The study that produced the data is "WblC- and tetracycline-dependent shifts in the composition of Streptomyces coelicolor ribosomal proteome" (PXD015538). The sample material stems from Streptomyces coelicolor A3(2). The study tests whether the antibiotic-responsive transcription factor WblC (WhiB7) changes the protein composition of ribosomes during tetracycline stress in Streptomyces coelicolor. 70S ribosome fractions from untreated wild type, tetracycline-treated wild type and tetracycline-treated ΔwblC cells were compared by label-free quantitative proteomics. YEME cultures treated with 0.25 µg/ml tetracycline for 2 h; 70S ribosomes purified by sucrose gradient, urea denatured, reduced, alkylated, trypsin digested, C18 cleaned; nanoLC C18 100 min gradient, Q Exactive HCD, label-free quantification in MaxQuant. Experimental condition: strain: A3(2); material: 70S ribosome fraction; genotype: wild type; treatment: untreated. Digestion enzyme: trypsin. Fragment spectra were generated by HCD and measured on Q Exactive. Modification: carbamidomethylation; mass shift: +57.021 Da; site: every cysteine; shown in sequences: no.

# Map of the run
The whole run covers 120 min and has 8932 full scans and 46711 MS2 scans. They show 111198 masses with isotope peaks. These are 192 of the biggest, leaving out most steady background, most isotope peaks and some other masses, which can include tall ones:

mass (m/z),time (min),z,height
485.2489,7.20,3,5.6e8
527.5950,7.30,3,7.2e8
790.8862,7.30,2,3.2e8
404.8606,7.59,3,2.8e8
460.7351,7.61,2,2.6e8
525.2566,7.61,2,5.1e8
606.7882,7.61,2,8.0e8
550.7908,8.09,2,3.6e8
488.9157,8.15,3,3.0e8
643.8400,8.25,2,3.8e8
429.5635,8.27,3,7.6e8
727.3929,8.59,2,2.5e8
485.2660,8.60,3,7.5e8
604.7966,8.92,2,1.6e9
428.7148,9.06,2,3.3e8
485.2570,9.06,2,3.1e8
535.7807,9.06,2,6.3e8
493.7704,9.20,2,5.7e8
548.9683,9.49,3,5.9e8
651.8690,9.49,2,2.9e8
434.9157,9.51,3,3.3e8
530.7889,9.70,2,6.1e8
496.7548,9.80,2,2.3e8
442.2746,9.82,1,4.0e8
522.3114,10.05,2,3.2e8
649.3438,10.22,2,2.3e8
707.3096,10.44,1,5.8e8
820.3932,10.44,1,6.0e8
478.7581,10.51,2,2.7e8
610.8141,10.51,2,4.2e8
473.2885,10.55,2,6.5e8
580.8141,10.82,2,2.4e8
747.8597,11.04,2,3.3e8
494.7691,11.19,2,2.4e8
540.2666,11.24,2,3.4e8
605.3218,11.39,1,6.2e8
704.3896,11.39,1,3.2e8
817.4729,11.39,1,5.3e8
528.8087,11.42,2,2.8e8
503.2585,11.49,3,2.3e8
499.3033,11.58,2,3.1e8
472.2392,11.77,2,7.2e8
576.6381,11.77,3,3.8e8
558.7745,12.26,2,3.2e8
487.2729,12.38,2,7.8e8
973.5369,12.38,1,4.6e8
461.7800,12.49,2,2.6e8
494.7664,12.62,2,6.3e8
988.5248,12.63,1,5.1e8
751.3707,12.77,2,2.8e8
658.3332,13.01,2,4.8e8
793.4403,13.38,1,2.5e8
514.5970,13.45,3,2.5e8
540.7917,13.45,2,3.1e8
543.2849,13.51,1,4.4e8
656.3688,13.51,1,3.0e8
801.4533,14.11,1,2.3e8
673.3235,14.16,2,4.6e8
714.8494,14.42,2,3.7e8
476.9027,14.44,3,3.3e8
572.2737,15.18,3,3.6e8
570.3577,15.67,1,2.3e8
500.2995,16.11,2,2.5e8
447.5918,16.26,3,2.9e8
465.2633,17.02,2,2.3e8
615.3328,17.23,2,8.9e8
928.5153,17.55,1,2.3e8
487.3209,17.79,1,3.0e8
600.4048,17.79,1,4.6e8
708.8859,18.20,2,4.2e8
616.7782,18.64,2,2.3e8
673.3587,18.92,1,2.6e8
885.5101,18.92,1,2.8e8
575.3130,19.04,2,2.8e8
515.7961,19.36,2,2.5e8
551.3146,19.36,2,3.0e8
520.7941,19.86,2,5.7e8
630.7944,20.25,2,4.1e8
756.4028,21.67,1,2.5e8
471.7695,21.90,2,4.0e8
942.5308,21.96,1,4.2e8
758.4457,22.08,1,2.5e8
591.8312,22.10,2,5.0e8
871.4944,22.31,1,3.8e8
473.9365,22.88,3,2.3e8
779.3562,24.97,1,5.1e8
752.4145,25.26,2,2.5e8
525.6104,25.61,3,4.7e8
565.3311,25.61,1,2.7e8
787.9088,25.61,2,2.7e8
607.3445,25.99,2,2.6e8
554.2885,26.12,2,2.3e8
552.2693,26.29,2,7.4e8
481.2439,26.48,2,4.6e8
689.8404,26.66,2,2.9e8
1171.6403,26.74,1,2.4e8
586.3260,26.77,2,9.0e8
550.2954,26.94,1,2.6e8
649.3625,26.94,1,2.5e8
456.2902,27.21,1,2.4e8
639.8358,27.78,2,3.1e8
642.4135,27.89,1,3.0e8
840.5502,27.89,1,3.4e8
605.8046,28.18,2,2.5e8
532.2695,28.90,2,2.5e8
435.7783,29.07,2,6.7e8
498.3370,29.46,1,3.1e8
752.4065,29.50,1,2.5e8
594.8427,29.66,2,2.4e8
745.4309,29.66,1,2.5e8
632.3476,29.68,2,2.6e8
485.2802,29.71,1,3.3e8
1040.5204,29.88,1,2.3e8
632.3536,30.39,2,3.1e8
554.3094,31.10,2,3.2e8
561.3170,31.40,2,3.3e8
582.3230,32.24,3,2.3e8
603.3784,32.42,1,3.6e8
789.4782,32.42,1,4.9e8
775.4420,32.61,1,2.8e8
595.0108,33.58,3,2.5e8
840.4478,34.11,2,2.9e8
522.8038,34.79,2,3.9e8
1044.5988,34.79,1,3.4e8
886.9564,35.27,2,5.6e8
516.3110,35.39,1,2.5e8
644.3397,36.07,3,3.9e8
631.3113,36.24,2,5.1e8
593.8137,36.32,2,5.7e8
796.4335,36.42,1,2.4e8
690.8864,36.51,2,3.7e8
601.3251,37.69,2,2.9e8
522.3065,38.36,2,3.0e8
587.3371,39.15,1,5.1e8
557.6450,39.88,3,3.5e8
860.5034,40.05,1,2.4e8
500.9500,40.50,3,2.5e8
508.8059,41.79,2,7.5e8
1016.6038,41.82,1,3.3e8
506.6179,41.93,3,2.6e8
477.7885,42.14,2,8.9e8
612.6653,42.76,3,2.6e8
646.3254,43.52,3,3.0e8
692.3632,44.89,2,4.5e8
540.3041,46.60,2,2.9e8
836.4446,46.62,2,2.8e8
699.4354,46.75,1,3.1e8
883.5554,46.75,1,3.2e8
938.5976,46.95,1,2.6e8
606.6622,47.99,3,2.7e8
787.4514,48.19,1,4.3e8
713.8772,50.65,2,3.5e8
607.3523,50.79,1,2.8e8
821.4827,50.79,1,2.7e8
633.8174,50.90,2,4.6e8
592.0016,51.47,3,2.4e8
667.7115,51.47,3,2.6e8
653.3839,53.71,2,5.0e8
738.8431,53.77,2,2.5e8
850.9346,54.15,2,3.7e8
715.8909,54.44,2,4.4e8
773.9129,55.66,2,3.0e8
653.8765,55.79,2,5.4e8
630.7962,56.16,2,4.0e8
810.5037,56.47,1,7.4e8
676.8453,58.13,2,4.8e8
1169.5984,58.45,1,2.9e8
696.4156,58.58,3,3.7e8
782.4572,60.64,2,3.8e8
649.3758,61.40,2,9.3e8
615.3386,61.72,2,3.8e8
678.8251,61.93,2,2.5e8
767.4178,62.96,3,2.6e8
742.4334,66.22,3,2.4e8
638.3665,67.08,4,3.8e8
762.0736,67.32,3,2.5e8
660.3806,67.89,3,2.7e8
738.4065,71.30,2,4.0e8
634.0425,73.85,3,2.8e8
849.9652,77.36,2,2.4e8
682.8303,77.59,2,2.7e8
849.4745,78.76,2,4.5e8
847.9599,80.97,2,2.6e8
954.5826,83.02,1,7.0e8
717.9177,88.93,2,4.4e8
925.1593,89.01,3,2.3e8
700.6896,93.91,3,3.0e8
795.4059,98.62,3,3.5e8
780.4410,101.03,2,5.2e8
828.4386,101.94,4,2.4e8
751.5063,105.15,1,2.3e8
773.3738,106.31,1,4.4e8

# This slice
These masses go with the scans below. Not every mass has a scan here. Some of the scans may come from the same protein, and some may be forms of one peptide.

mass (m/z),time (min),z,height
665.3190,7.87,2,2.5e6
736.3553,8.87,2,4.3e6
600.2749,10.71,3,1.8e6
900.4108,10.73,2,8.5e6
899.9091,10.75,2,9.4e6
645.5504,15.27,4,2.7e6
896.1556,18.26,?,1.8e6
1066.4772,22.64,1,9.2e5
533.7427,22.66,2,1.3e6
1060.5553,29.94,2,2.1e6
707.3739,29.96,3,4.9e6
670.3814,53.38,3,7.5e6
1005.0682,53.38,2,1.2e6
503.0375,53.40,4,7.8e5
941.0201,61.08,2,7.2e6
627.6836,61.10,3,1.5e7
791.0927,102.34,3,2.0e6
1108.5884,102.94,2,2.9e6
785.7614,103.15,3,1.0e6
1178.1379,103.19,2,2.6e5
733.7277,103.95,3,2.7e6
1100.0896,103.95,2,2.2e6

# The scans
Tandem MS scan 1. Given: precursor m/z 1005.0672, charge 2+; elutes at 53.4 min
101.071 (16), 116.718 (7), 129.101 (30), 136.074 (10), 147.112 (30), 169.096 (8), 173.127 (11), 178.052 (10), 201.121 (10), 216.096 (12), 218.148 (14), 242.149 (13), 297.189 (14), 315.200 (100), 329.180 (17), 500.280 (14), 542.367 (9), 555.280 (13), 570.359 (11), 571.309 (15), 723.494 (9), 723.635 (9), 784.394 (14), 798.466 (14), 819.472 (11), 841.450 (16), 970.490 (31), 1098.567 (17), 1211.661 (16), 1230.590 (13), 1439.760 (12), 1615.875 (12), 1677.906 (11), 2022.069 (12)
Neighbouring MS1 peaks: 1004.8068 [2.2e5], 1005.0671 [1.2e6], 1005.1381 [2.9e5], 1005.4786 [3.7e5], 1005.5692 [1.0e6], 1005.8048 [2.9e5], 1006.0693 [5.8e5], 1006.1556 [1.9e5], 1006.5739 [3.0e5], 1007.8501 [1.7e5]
Labelled peaks: {"147.112": "y1", "218.148": "y2", "315.200": "y3", "500.280": "y6", "571.309": "y7", "841.450": "y10", "970.490": "y11", "1098.567": "y12", "1211.661": "y13", "1439.760": "y15", "570.359": "b5", "798.466": "b7", "129.101": "y1-H2O", "201.121": "y2-NH3", "297.189": "y3-H2O", "1677.906": "b17-NH3", "169.096": "int. AP", "216.096": "int. SQ", "242.149": "int. QL", "329.180": "int. SQL", "101.071": "immonium Q"}
Potential peptides:
* KSQLIEVIKEAQAAGGAPAK	good

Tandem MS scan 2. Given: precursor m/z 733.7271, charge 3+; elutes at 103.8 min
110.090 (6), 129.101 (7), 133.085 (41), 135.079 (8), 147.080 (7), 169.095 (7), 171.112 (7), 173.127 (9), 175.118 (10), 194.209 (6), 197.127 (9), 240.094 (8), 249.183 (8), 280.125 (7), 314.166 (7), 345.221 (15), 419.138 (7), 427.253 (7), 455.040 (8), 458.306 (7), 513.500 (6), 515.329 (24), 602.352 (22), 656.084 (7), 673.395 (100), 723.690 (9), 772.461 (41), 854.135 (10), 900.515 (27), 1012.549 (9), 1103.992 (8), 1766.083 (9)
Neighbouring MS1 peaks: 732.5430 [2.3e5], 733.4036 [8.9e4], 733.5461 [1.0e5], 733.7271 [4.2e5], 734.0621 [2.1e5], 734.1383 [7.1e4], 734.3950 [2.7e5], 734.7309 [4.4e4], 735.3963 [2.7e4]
Labelled peaks: {"175.118": "y1", "345.221": "y3", "458.306": "y4", "515.329": "y5", "602.352": "y6", "673.395": "y7", "772.461": "y8", "900.515": "y9", "1012.549": "y20-NH3²⁺", "171.112": "int. GL", "314.166": "int. LAE", "427.253": "int. LAEL"}
Potential peptides:
* GTGLEGMVLAELQQVASGLGIR	good

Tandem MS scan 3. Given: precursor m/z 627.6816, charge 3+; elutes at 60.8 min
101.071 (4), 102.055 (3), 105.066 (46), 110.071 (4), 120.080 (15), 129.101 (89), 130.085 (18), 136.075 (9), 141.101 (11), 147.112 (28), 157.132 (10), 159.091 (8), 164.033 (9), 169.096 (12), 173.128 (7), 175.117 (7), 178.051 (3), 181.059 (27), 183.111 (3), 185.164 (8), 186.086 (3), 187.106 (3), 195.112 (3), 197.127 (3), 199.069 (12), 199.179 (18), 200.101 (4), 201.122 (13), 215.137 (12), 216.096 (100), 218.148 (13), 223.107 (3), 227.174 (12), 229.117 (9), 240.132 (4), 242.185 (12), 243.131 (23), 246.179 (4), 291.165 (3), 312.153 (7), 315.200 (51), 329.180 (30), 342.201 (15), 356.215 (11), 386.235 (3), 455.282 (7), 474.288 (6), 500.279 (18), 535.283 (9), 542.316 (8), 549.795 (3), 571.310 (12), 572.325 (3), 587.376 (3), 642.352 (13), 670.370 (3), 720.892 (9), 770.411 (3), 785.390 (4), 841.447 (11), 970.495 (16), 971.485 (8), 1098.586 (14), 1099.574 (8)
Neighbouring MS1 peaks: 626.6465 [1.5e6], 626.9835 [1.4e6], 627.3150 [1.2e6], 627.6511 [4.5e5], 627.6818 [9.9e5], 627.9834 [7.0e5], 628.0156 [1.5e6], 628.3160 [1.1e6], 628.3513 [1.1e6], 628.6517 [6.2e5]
Against scan 1, this peptide measures about 128.10 Da lighter. The peaks in common include that scan's y1, y2, y3, y6, y10, y11 and y12. Shifted by that mass: that scan's b7 to 670.370 (b6 here).
Labelled peaks: {"147.112": "y1", "218.148": "y2", "315.200": "y3", "386.235": "y4", "500.279": "y6", "642.352": "y8", "770.411": "y9", "841.447": "y10", "970.495": "y11", "1098.586": "y12", "549.795": "y12²⁺", "216.096": "b2", "329.180": "b3", "571.310": "b5", "670.370": "b6", "129.101": "y1-H2O", "130.085": "y1-NH3", "201.122": "y2-NH3", "199.069": "b2-NH3", "312.153": "b3-NH3", "141.101": "int. AP-CO", "169.096": "int. AP", "186.086": "int. AGG", "199.179": "int. LI-CO", "200.101": "int. AQ", "215.137": "int. IE-CO", "227.174": "int. LI", "229.117": "int. EV", "240.132": "int. APA", "242.185": "int. IK", "243.131": "int. IE", "342.201": "int. IEV", "356.215": "int. LIE", "455.282": "int. LIEV", "101.071": "immonium Q", "102.055": "immonium E"}
Potential peptides:
* SQLIEVIKEAQAAGGAPAK	firm

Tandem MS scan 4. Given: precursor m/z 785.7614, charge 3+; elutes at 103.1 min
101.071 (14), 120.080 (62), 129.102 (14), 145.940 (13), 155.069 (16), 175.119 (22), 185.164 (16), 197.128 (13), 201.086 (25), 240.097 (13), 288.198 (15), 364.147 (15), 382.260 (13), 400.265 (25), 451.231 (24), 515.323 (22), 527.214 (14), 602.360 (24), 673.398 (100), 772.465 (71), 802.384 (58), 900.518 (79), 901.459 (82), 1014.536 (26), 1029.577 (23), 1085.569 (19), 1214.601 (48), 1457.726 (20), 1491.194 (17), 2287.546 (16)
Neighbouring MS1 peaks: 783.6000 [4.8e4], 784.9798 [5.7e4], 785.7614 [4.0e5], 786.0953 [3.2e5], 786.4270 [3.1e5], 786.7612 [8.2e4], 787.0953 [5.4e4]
Compared with scan 2, this peptide measures about 156.10 Da heavier. The peaks in common include that scan's y1, y5, y6, y7, y8 and y9.
Labelled peaks: {"175.119": "y1", "288.198": "y2", "515.323": "y5", "602.360": "y6", "673.398": "y7", "772.465": "y8", "900.518": "y9", "802.384": "b8", "901.459": "b9", "451.231": "b9²⁺", "1014.536": "b10", "1085.569": "b11", "1214.601": "b12", "201.086": "int. AE", "101.071": "immonium Q"}
Potential peptides:
* RGTGLEGMVLAELQQVASGLGIR	firm

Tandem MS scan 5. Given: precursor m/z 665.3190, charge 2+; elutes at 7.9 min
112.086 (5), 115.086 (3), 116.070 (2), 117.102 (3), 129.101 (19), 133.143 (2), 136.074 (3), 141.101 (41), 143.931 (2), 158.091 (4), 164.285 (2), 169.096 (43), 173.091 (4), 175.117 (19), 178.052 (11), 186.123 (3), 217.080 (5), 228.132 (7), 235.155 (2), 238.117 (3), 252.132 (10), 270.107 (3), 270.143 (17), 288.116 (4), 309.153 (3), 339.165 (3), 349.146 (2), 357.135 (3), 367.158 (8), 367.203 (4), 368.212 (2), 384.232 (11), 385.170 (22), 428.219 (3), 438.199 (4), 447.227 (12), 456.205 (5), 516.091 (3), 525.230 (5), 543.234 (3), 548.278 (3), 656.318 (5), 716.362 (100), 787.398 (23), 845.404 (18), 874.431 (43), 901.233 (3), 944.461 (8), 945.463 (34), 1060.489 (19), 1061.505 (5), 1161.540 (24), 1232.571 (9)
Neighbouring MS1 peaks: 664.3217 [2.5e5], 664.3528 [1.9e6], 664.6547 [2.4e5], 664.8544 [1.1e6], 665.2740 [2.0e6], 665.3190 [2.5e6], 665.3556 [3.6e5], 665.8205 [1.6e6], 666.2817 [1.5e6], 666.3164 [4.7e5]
Labelled peaks: {"175.117": "y1", "447.227": "y5", "548.278": "y6", "716.362": "y8", "787.398": "y9", "874.431": "y10", "945.463": "y11", "1060.489": "y12", "1161.540": "y13", "1232.571": "y14", "169.096": "b2", "270.143": "b3", "385.170": "b4", "456.205": "b5", "543.234": "b6", "158.091": "y1-NH3", "252.132": "b3-H2O", "367.158": "b4-H2O", "438.199": "b5-H2O", "525.230": "b6-H2O", "141.101": "a2", "656.318": "p-H2O²⁺", "173.091": "int. AT", "217.080": "int. TD", "270.107": "int. ATD-H2O", "288.116": "int. ATD", "112.086": "immonium R-NH3"}
Potential peptides:
* PATDASAPATGAGSR	firm

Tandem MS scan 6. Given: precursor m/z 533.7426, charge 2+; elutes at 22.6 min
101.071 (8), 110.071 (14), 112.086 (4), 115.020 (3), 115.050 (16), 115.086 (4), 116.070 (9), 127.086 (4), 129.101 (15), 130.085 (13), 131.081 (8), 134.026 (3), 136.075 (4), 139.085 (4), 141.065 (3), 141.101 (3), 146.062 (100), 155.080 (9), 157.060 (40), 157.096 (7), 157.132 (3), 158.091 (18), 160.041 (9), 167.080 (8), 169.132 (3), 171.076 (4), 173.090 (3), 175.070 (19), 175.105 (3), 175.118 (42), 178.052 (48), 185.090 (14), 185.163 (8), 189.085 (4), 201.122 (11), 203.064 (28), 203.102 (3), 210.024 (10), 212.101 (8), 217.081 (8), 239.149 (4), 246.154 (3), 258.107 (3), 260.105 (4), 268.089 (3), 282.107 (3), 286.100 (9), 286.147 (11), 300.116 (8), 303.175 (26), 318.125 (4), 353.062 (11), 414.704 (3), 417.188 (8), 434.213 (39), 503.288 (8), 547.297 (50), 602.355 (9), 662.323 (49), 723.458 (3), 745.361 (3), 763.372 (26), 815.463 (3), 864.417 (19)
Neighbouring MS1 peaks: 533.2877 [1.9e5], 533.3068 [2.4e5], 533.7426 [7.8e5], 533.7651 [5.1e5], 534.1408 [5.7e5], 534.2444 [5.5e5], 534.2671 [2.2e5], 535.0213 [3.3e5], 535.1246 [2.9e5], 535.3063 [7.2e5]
Labelled peaks: {"175.118": "y1", "246.154": "y2", "303.175": "y3", "434.213": "y4", "547.297": "y5", "662.323": "y6", "763.372": "y7", "864.417": "y8", "203.064": "b2", "158.091": "y1-NH3", "286.147": "y3-NH3", "417.188": "y4-NH3", "745.361": "y7-H2O", "286.100": "b3-H2O", "175.070": "a2", "175.105": "int. TT-CO", "185.090": "int. TT-H2O", "189.085": "int. DT-CO", "203.102": "int. TT", "217.081": "int. DT", "260.105": "int. MGA", "300.116": "int. DTT-H2O", "318.125": "int. DTT", "112.086": "immonium R-NH3"}
Potential peptides:
* SDTTDLMGAR	firm

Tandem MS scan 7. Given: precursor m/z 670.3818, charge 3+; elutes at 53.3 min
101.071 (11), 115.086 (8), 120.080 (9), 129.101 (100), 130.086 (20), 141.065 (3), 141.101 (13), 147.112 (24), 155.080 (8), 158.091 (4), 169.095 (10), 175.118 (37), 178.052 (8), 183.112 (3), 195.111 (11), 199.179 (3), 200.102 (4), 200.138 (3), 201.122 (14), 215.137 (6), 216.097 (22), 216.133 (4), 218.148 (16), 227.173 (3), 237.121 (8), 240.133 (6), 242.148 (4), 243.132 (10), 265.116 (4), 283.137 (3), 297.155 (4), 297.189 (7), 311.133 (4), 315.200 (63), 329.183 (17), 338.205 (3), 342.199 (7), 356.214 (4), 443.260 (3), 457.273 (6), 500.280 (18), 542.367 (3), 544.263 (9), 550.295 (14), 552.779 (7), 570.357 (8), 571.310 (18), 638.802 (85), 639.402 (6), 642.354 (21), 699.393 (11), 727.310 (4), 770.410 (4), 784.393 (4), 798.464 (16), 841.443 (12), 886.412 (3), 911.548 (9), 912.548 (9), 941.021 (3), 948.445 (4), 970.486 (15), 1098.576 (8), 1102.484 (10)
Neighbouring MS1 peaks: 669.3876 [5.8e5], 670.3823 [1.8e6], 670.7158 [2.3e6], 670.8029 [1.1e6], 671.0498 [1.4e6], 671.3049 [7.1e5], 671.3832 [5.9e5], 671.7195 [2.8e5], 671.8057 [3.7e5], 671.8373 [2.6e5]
Same neutral mass as scan 1, in a different charge state and at about the same time. Recurring here: that scan's y1, y2, y3, y6, y7, y10, y11 and y12.
Labelled peaks: {"147.112": "y1", "218.148": "y2", "315.200": "y3", "443.260": "y5", "500.280": "y6", "571.310": "y7", "642.354": "y8", "770.410": "y9", "841.443": "y10", "970.486": "y11", "1098.576": "y12", "941.021": "y19²⁺", "216.133": "b2", "457.273": "b4", "570.357": "b5", "699.393": "b6", "798.464": "b7", "911.548": "b8", "129.101": "y1-H2O", "130.086": "y1-NH3", "200.138": "y2-H2O", "201.122": "y2-NH3", "297.189": "y3-H2O", "200.102": "int. AAG", "240.133": "int. APA", "283.137": "int. GGAP", "297.155": "int. GAPA", "338.205": "int. LIE-H2O", "342.199": "int. IEV", "356.214": "int. LIE", "101.071": "immonium Q", "912.548": "b8+i"}
Potential peptides:
* KSQLIEVIKEAQAAGGAPAK	firm

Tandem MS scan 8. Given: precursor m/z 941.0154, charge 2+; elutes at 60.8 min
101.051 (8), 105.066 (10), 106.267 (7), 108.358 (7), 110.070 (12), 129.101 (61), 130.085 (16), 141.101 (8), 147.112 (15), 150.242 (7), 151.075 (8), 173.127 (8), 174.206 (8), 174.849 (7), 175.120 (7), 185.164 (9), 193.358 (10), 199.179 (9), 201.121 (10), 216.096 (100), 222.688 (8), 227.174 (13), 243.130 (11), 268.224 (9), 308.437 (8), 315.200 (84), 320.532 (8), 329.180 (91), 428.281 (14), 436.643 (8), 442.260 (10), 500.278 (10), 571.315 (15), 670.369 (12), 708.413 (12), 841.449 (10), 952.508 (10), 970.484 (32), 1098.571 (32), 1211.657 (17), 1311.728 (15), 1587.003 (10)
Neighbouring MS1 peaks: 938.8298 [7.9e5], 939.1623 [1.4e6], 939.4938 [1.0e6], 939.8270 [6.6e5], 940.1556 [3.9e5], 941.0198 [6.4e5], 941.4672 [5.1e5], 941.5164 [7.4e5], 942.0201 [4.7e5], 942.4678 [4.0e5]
Same neutral mass as scan 3, at another charge and at about the same time. Recurring here: that scan's b5, b6, y1, y3, y6, y10, y11 and y12.
Labelled peaks: {"147.112": "y1", "315.200": "y3", "500.278": "y6", "841.449": "y10", "970.484": "y11", "1098.571": "y12", "1211.657": "y13", "216.096": "b2", "329.180": "b3", "442.260": "b4", "571.315": "b5", "670.369": "b6", "129.101": "y1-H2O", "130.085": "y1-NH3", "201.121": "y2-NH3", "199.179": "int. LI-CO", "227.174": "int. LI", "243.130": "int. IE"}
Potential peptides:
* SQLIEVIKEAQAAGGAPAK	good

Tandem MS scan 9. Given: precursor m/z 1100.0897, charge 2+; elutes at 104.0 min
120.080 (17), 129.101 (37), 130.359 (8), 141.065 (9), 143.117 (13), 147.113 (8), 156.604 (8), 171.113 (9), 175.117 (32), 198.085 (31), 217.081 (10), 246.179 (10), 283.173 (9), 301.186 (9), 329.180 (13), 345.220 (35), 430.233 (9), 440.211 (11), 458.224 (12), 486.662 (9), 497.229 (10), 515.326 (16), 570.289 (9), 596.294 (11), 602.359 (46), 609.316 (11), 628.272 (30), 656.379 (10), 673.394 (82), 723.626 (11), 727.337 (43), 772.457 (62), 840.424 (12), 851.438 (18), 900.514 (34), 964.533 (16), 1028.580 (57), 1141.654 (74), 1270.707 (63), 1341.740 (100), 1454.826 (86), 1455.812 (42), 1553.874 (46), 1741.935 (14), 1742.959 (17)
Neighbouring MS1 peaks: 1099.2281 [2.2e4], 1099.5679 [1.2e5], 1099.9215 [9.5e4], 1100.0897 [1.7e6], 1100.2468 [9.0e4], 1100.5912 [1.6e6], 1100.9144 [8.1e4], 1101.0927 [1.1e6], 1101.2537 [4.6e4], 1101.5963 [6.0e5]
The same neutral mass as scan 2, in a different charge state and at about the same time. Shared peaks include that scan's y1, y3, y5, y6, y7, y8 and y9.
Labelled peaks: {"175.117": "y1", "345.220": "y3", "515.326": "y5", "602.359": "y6", "673.394": "y7", "772.457": "y8", "900.514": "y9", "1028.580": "y10", "1141.654": "y11", "1270.707": "y12", "1341.740": "y13", "1454.826": "y14", "1553.874": "y15", "1741.935": "y17", "329.180": "b4", "458.224": "b5", "656.379": "y7-NH3", "141.065": "b2-H2O", "198.085": "b3-H2O", "440.211": "b5-H2O", "497.229": "b6-H2O", "628.272": "b7-H2O", "727.337": "b8-H2O", "840.424": "b9-H2O", "301.186": "a4", "143.117": "int. GL-CO", "171.113": "int. GL"}
Potential peptides:
* GTGLEGMVLAELQQVASGLGIR	firm

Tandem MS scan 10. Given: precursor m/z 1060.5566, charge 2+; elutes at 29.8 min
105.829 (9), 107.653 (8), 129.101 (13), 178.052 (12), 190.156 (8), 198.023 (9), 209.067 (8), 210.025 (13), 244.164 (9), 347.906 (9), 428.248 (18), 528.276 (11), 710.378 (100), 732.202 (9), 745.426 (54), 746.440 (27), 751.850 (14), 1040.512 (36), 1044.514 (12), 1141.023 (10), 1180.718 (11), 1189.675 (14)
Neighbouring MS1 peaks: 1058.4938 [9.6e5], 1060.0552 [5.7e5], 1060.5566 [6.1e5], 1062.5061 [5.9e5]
Labelled peaks: {"244.164": "y2", "428.248": "y4", "710.378": "y7", "528.276": "b6", "129.101": "y1-H2O"}
Potential peptides:
* AAADKAAAQQQIEIPGQPSPK selected as M+1	tentative

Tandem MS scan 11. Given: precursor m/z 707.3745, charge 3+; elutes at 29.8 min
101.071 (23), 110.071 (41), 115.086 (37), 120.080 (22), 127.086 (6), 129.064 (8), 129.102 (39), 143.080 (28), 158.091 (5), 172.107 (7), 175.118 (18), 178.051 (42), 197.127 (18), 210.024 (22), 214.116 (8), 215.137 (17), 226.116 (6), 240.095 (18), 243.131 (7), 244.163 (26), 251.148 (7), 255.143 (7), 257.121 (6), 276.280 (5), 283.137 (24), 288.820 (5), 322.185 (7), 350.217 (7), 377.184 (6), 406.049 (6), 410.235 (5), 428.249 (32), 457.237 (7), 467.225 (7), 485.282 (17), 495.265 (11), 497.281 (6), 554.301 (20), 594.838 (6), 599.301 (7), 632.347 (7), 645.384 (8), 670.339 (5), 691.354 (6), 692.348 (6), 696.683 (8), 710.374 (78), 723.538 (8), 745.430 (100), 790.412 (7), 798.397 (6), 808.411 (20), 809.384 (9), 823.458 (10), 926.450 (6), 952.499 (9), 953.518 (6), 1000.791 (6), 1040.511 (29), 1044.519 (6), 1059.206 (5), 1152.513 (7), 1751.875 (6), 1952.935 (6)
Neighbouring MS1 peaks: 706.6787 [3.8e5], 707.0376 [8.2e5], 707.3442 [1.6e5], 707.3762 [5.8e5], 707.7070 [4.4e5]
Labelled peaks: {"244.163": "y2", "428.249": "y4", "710.374": "y7", "823.458": "y8", "952.499": "y9", "143.080": "b2", "214.116": "b3", "457.237": "b5", "599.301": "b7", "670.339": "b8", "798.397": "b9", "926.450": "b10", "129.102": "y1-H2O", "410.235": "y4-H2O", "115.086": "a2", "283.137": "int. PGQ", "101.071": "immonium Q"}
Potential peptides:
* AAADKAAAQQQIEIPGQPSPK selected as M+1	firm

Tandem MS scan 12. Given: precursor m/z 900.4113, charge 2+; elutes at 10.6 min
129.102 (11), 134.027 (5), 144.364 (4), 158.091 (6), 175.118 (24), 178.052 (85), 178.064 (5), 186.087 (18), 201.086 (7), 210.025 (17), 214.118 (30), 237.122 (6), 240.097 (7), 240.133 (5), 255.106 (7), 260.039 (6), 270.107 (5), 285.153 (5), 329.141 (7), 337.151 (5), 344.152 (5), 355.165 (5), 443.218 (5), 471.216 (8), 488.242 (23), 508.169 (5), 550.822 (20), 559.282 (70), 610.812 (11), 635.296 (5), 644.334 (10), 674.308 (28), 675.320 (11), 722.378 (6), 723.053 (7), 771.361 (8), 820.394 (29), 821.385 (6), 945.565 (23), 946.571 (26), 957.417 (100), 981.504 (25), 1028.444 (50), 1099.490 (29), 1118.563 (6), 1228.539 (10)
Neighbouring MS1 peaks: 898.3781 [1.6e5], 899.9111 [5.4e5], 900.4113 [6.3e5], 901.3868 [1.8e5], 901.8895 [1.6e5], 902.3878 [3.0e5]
Labelled peaks: {"175.118": "y1", "488.242": "y4", "559.282": "y5", "674.308": "y6", "957.417": "y9", "1028.444": "y10", "1099.490": "y11", "214.118": "b2", "285.153": "b3", "443.218": "b5", "771.361": "b8", "158.091": "y1-NH3", "471.216": "y4-NH3", "355.165": "b4-NH3", "186.087": "int. NA", "201.086": "int. AE", "240.133": "int. AAP", "329.141": "int. AEQ", "344.152": "int. NASA"}
Potential peptides:
* VNASAEQAAPADDAPSER selected as M+1	firm

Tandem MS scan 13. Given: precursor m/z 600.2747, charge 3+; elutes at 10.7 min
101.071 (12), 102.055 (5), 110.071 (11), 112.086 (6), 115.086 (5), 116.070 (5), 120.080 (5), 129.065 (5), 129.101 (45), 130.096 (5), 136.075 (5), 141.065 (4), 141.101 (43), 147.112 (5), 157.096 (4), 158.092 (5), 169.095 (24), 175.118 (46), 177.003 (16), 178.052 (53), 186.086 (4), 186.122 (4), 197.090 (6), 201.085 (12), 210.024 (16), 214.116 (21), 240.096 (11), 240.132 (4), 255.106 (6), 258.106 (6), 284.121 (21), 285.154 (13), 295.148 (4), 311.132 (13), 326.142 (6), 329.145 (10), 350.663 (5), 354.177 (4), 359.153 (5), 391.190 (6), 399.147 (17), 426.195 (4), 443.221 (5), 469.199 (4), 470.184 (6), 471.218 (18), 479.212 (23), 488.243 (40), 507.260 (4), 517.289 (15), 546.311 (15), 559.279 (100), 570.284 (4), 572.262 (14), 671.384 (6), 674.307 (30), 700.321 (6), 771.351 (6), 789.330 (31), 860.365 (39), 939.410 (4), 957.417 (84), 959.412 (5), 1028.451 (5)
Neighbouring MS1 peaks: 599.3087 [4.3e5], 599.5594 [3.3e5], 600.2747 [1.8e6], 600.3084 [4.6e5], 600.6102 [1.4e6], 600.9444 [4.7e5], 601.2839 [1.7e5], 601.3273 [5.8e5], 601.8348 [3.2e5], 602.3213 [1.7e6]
Labelled peaks: {"175.118": "y1", "391.190": "y3", "488.243": "y4", "559.279": "y5", "674.307": "y6", "789.330": "y7", "860.365": "y8", "957.417": "y9", "479.212": "y9²⁺", "1028.451": "y10", "214.116": "b2", "285.154": "b3", "443.221": "b5", "572.262": "b6", "700.321": "b7", "771.351": "b8", "158.092": "y1-NH3", "471.218": "y4-NH3", "329.145": "y6-NH3²⁺", "939.410": "y9-H2O", "197.090": "b2-NH3", "354.177": "b4-H2O", "426.195": "b5-NH3", "186.122": "a2", "141.101": "int. AP-CO", "169.095": "int. AP", "186.086": "int. NA", "201.085": "int. AE", "240.096": "int. EQ-H2O", "240.132": "int. AAP", "258.106": "int. EQ", "284.121": "int. PAD", "359.153": "int. ASAE", "399.147": "int. PADD", "470.184": "int. PADDA", "101.071": "immonium Q", "102.055": "immonium E", "112.086": "immonium R-NH3"}
Potential peptides:
* VNASAEQAAPADDAPSER	firm

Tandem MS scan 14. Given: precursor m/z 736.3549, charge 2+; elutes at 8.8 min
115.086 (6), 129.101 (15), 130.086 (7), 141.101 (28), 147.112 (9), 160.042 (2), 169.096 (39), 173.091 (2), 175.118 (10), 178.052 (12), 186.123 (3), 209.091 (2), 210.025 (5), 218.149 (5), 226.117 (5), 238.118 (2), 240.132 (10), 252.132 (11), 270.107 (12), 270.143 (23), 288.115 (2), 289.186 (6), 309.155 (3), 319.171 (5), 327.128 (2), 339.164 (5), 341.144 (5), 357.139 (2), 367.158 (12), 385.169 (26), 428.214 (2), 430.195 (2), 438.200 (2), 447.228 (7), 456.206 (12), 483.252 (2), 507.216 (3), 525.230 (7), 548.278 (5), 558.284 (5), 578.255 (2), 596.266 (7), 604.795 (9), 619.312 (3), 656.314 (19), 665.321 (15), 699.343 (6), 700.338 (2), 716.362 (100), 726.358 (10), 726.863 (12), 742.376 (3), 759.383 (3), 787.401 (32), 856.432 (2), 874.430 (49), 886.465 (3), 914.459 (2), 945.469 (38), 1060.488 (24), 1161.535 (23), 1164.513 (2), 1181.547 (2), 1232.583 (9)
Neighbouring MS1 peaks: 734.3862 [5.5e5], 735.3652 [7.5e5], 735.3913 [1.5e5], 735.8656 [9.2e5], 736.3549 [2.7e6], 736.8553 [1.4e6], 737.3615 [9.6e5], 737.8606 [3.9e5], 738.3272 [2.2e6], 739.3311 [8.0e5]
Compared with scan 5, the neutral mass is about 142.07 Da heavier. Recurring here: that scan's y6, y8, y9, y10, y11, y12, y13 and y14.
Labelled peaks: {"175.118": "y1", "319.171": "y3", "447.228": "y5", "548.278": "y6", "619.312": "y7", "716.362": "y8", "787.401": "y9", "874.430": "y10", "945.469": "y11", "1060.488": "y12", "1161.535": "y13", "1232.583": "y14", "665.321": "y15²⁺", "240.132": "b3", "430.195": "y5-NH3", "699.343": "y8-NH3", "856.432": "y10-H2O", "656.314": "y15-H2O²⁺", "115.086": "a2", "141.101": "int. AP-CO", "169.096": "int. AP", "173.091": "int. AT", "252.132": "int. PAT-H2O", "270.107": "int. ATD-H2O", "270.143": "int. PAT", "288.115": "int. ATD", "385.169": "int. PATD", "456.206": "int. PATDA"}
Potential peptides:
* AAPATDASAPATGAGSR	firm

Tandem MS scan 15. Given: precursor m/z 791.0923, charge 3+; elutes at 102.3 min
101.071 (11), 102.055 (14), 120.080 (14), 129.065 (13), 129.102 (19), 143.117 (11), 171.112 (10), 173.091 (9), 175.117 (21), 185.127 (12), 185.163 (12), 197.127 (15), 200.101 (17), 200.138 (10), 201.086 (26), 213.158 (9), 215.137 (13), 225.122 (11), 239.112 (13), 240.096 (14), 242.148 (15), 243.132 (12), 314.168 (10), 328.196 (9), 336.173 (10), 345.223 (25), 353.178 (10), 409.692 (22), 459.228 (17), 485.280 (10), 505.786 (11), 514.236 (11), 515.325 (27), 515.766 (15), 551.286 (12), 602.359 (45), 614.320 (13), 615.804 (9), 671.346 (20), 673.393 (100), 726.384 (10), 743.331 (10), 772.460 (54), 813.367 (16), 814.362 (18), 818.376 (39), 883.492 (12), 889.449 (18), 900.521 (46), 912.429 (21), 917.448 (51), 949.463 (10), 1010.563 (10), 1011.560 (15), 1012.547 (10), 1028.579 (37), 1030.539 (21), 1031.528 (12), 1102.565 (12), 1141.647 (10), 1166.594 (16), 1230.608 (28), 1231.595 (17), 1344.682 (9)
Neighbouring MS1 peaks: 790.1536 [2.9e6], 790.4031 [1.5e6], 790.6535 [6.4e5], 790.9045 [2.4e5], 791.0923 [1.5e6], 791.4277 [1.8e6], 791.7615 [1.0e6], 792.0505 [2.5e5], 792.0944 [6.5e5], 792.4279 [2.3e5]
Relative to scan 4, the neutral mass is about 15.99 Da heavier. The peaks in common include scan 4's y1, y5, y6, y7, y8 and y9. Shifted by that mass, divided by the ion's charge: that scan's b8 to 818.376, b9 to 917.448, b9²⁺ to 459.228, b10 to 1030.539, b12 to 1230.608.
Labelled peaks: {"175.117": "y1", "345.223": "y3", "515.325": "y5", "602.359": "y6", "673.393": "y7", "772.460": "y8", "900.521": "y9", "1028.579": "y10", "1141.647": "y11", "485.280": "b5", "614.320": "b6", "671.346": "b7", "336.173": "b7²⁺", "818.376": "b8", "409.692": "b8²⁺", "917.448": "b9", "459.228": "b9²⁺", "1030.539": "b10", "515.766": "b10²⁺", "551.286": "b11²⁺", "1230.608": "b12", "615.804": "b12²⁺", "328.196": "y3-NH3", "883.492": "y9-NH3", "1010.563": "y10-H2O", "1011.560": "y10-NH3", "505.786": "y10-H2O²⁺", "889.449": "a9", "143.117": "int. GL-CO", "171.112": "int. GL", "173.091": "int. AE-CO", "185.127": "int. LA", "185.163": "int. VL-CO", "201.086": "int. AE", "213.158": "int. VL", "215.137": "int. LE-CO", "225.122": "int. LE-H2O", "242.148": "int. LQ", "243.132": "int. LE", "314.168": "int. LAE", "101.071": "immonium Q", "102.055": "immonium E"}
Potential peptides:
* RGTGLEGM(ox)VLAELQQVASGLGIR	firm

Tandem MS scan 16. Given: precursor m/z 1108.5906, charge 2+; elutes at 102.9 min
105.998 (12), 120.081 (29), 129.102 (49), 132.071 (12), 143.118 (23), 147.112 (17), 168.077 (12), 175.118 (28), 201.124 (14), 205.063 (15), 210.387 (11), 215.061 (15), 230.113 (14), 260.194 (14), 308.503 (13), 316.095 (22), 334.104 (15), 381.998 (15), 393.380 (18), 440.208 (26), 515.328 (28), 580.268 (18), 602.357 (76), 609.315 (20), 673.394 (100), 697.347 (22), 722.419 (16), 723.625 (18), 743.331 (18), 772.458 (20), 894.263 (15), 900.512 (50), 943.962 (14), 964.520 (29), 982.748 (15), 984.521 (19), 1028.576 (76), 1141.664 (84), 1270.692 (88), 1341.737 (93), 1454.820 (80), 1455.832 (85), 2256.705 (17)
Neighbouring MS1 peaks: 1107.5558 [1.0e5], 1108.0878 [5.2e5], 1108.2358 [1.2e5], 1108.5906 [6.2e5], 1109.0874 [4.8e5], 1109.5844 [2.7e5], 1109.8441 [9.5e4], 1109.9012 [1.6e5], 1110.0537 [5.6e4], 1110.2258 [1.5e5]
Labelled peaks: {"175.118": "y1", "515.328": "y5", "602.357": "y6", "673.394": "y7", "772.458": "y8", "900.512": "y9", "1028.576": "y10", "1141.664": "y11", "1270.692": "y12", "1341.737": "y13", "1454.820": "y14", "440.208": "b5-H2O", "697.347": "b8-CH4SO", "743.331": "b8-H2O", "205.063": "int. GM(ox)", "316.095": "int. EGM(ox)-H2O", "334.104": "int. EGM(ox)", "1455.832": "y14+i"}
Potential peptides:
* GTGLEGM(ox)VLAELQQVASGLGIR selected as M+1	firm

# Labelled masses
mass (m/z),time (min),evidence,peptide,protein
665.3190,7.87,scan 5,PATDASAPATGAGSR,rho
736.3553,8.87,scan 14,AAPATDASAPATGAGSR,rho
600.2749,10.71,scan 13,VNASAEQAAPADDAPSER,rho
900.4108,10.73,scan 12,VNASAEQAAPADDAPSER selected as M+1,rho
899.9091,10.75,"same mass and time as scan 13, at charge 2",VNASAEQAAPADDAPSER,rho
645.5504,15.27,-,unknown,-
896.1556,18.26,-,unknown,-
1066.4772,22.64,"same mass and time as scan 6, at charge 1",SDTTDLMGAR,rho
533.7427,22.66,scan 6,SDTTDLMGAR,rho
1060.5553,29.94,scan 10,AAADKAAAQQQIEIPGQPSPK selected as M+1 (uncertain),"rho, if the peptide is right"
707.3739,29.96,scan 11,AAADKAAAQQQIEIPGQPSPK selected as M+1,rho
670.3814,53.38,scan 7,KSQLIEVIKEAQAAGGAPAK,rho
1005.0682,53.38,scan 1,KSQLIEVIKEAQAAGGAPAK,rho
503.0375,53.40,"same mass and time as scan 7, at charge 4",KSQLIEVIKEAQAAGGAPAK,rho
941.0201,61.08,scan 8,SQLIEVIKEAQAAGGAPAK,rho
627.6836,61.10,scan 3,SQLIEVIKEAQAAGGAPAK,rho
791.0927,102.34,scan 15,RGTGLEGM(ox)VLAELQQVASGLGIR,rho
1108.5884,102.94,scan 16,GTGLEGM(ox)VLAELQQVASGLGIR selected as M+1,rho
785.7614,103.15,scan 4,RGTGLEGMVLAELQQVASGLGIR,rho
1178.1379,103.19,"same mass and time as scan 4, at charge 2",RGTGLEGMVLAELQQVASGLGIR,rho
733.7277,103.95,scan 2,GTGLEGMVLAELQQVASGLGIR,rho
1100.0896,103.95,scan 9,GTGLEGMVLAELQQVASGLGIR,rho

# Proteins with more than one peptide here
- Scans 1, 2, 3, 4, 5, 6, 7, 8, 9, 11, 12, 13, 14, 15 and 16: 9 peptides of Transcription termination factor Rho (rho, Q8CJR6). These scans cover residues 2-11, 17-33, 36-58, 65-84 and 130-168 of its 694 residues. Scan 10 may belong here too.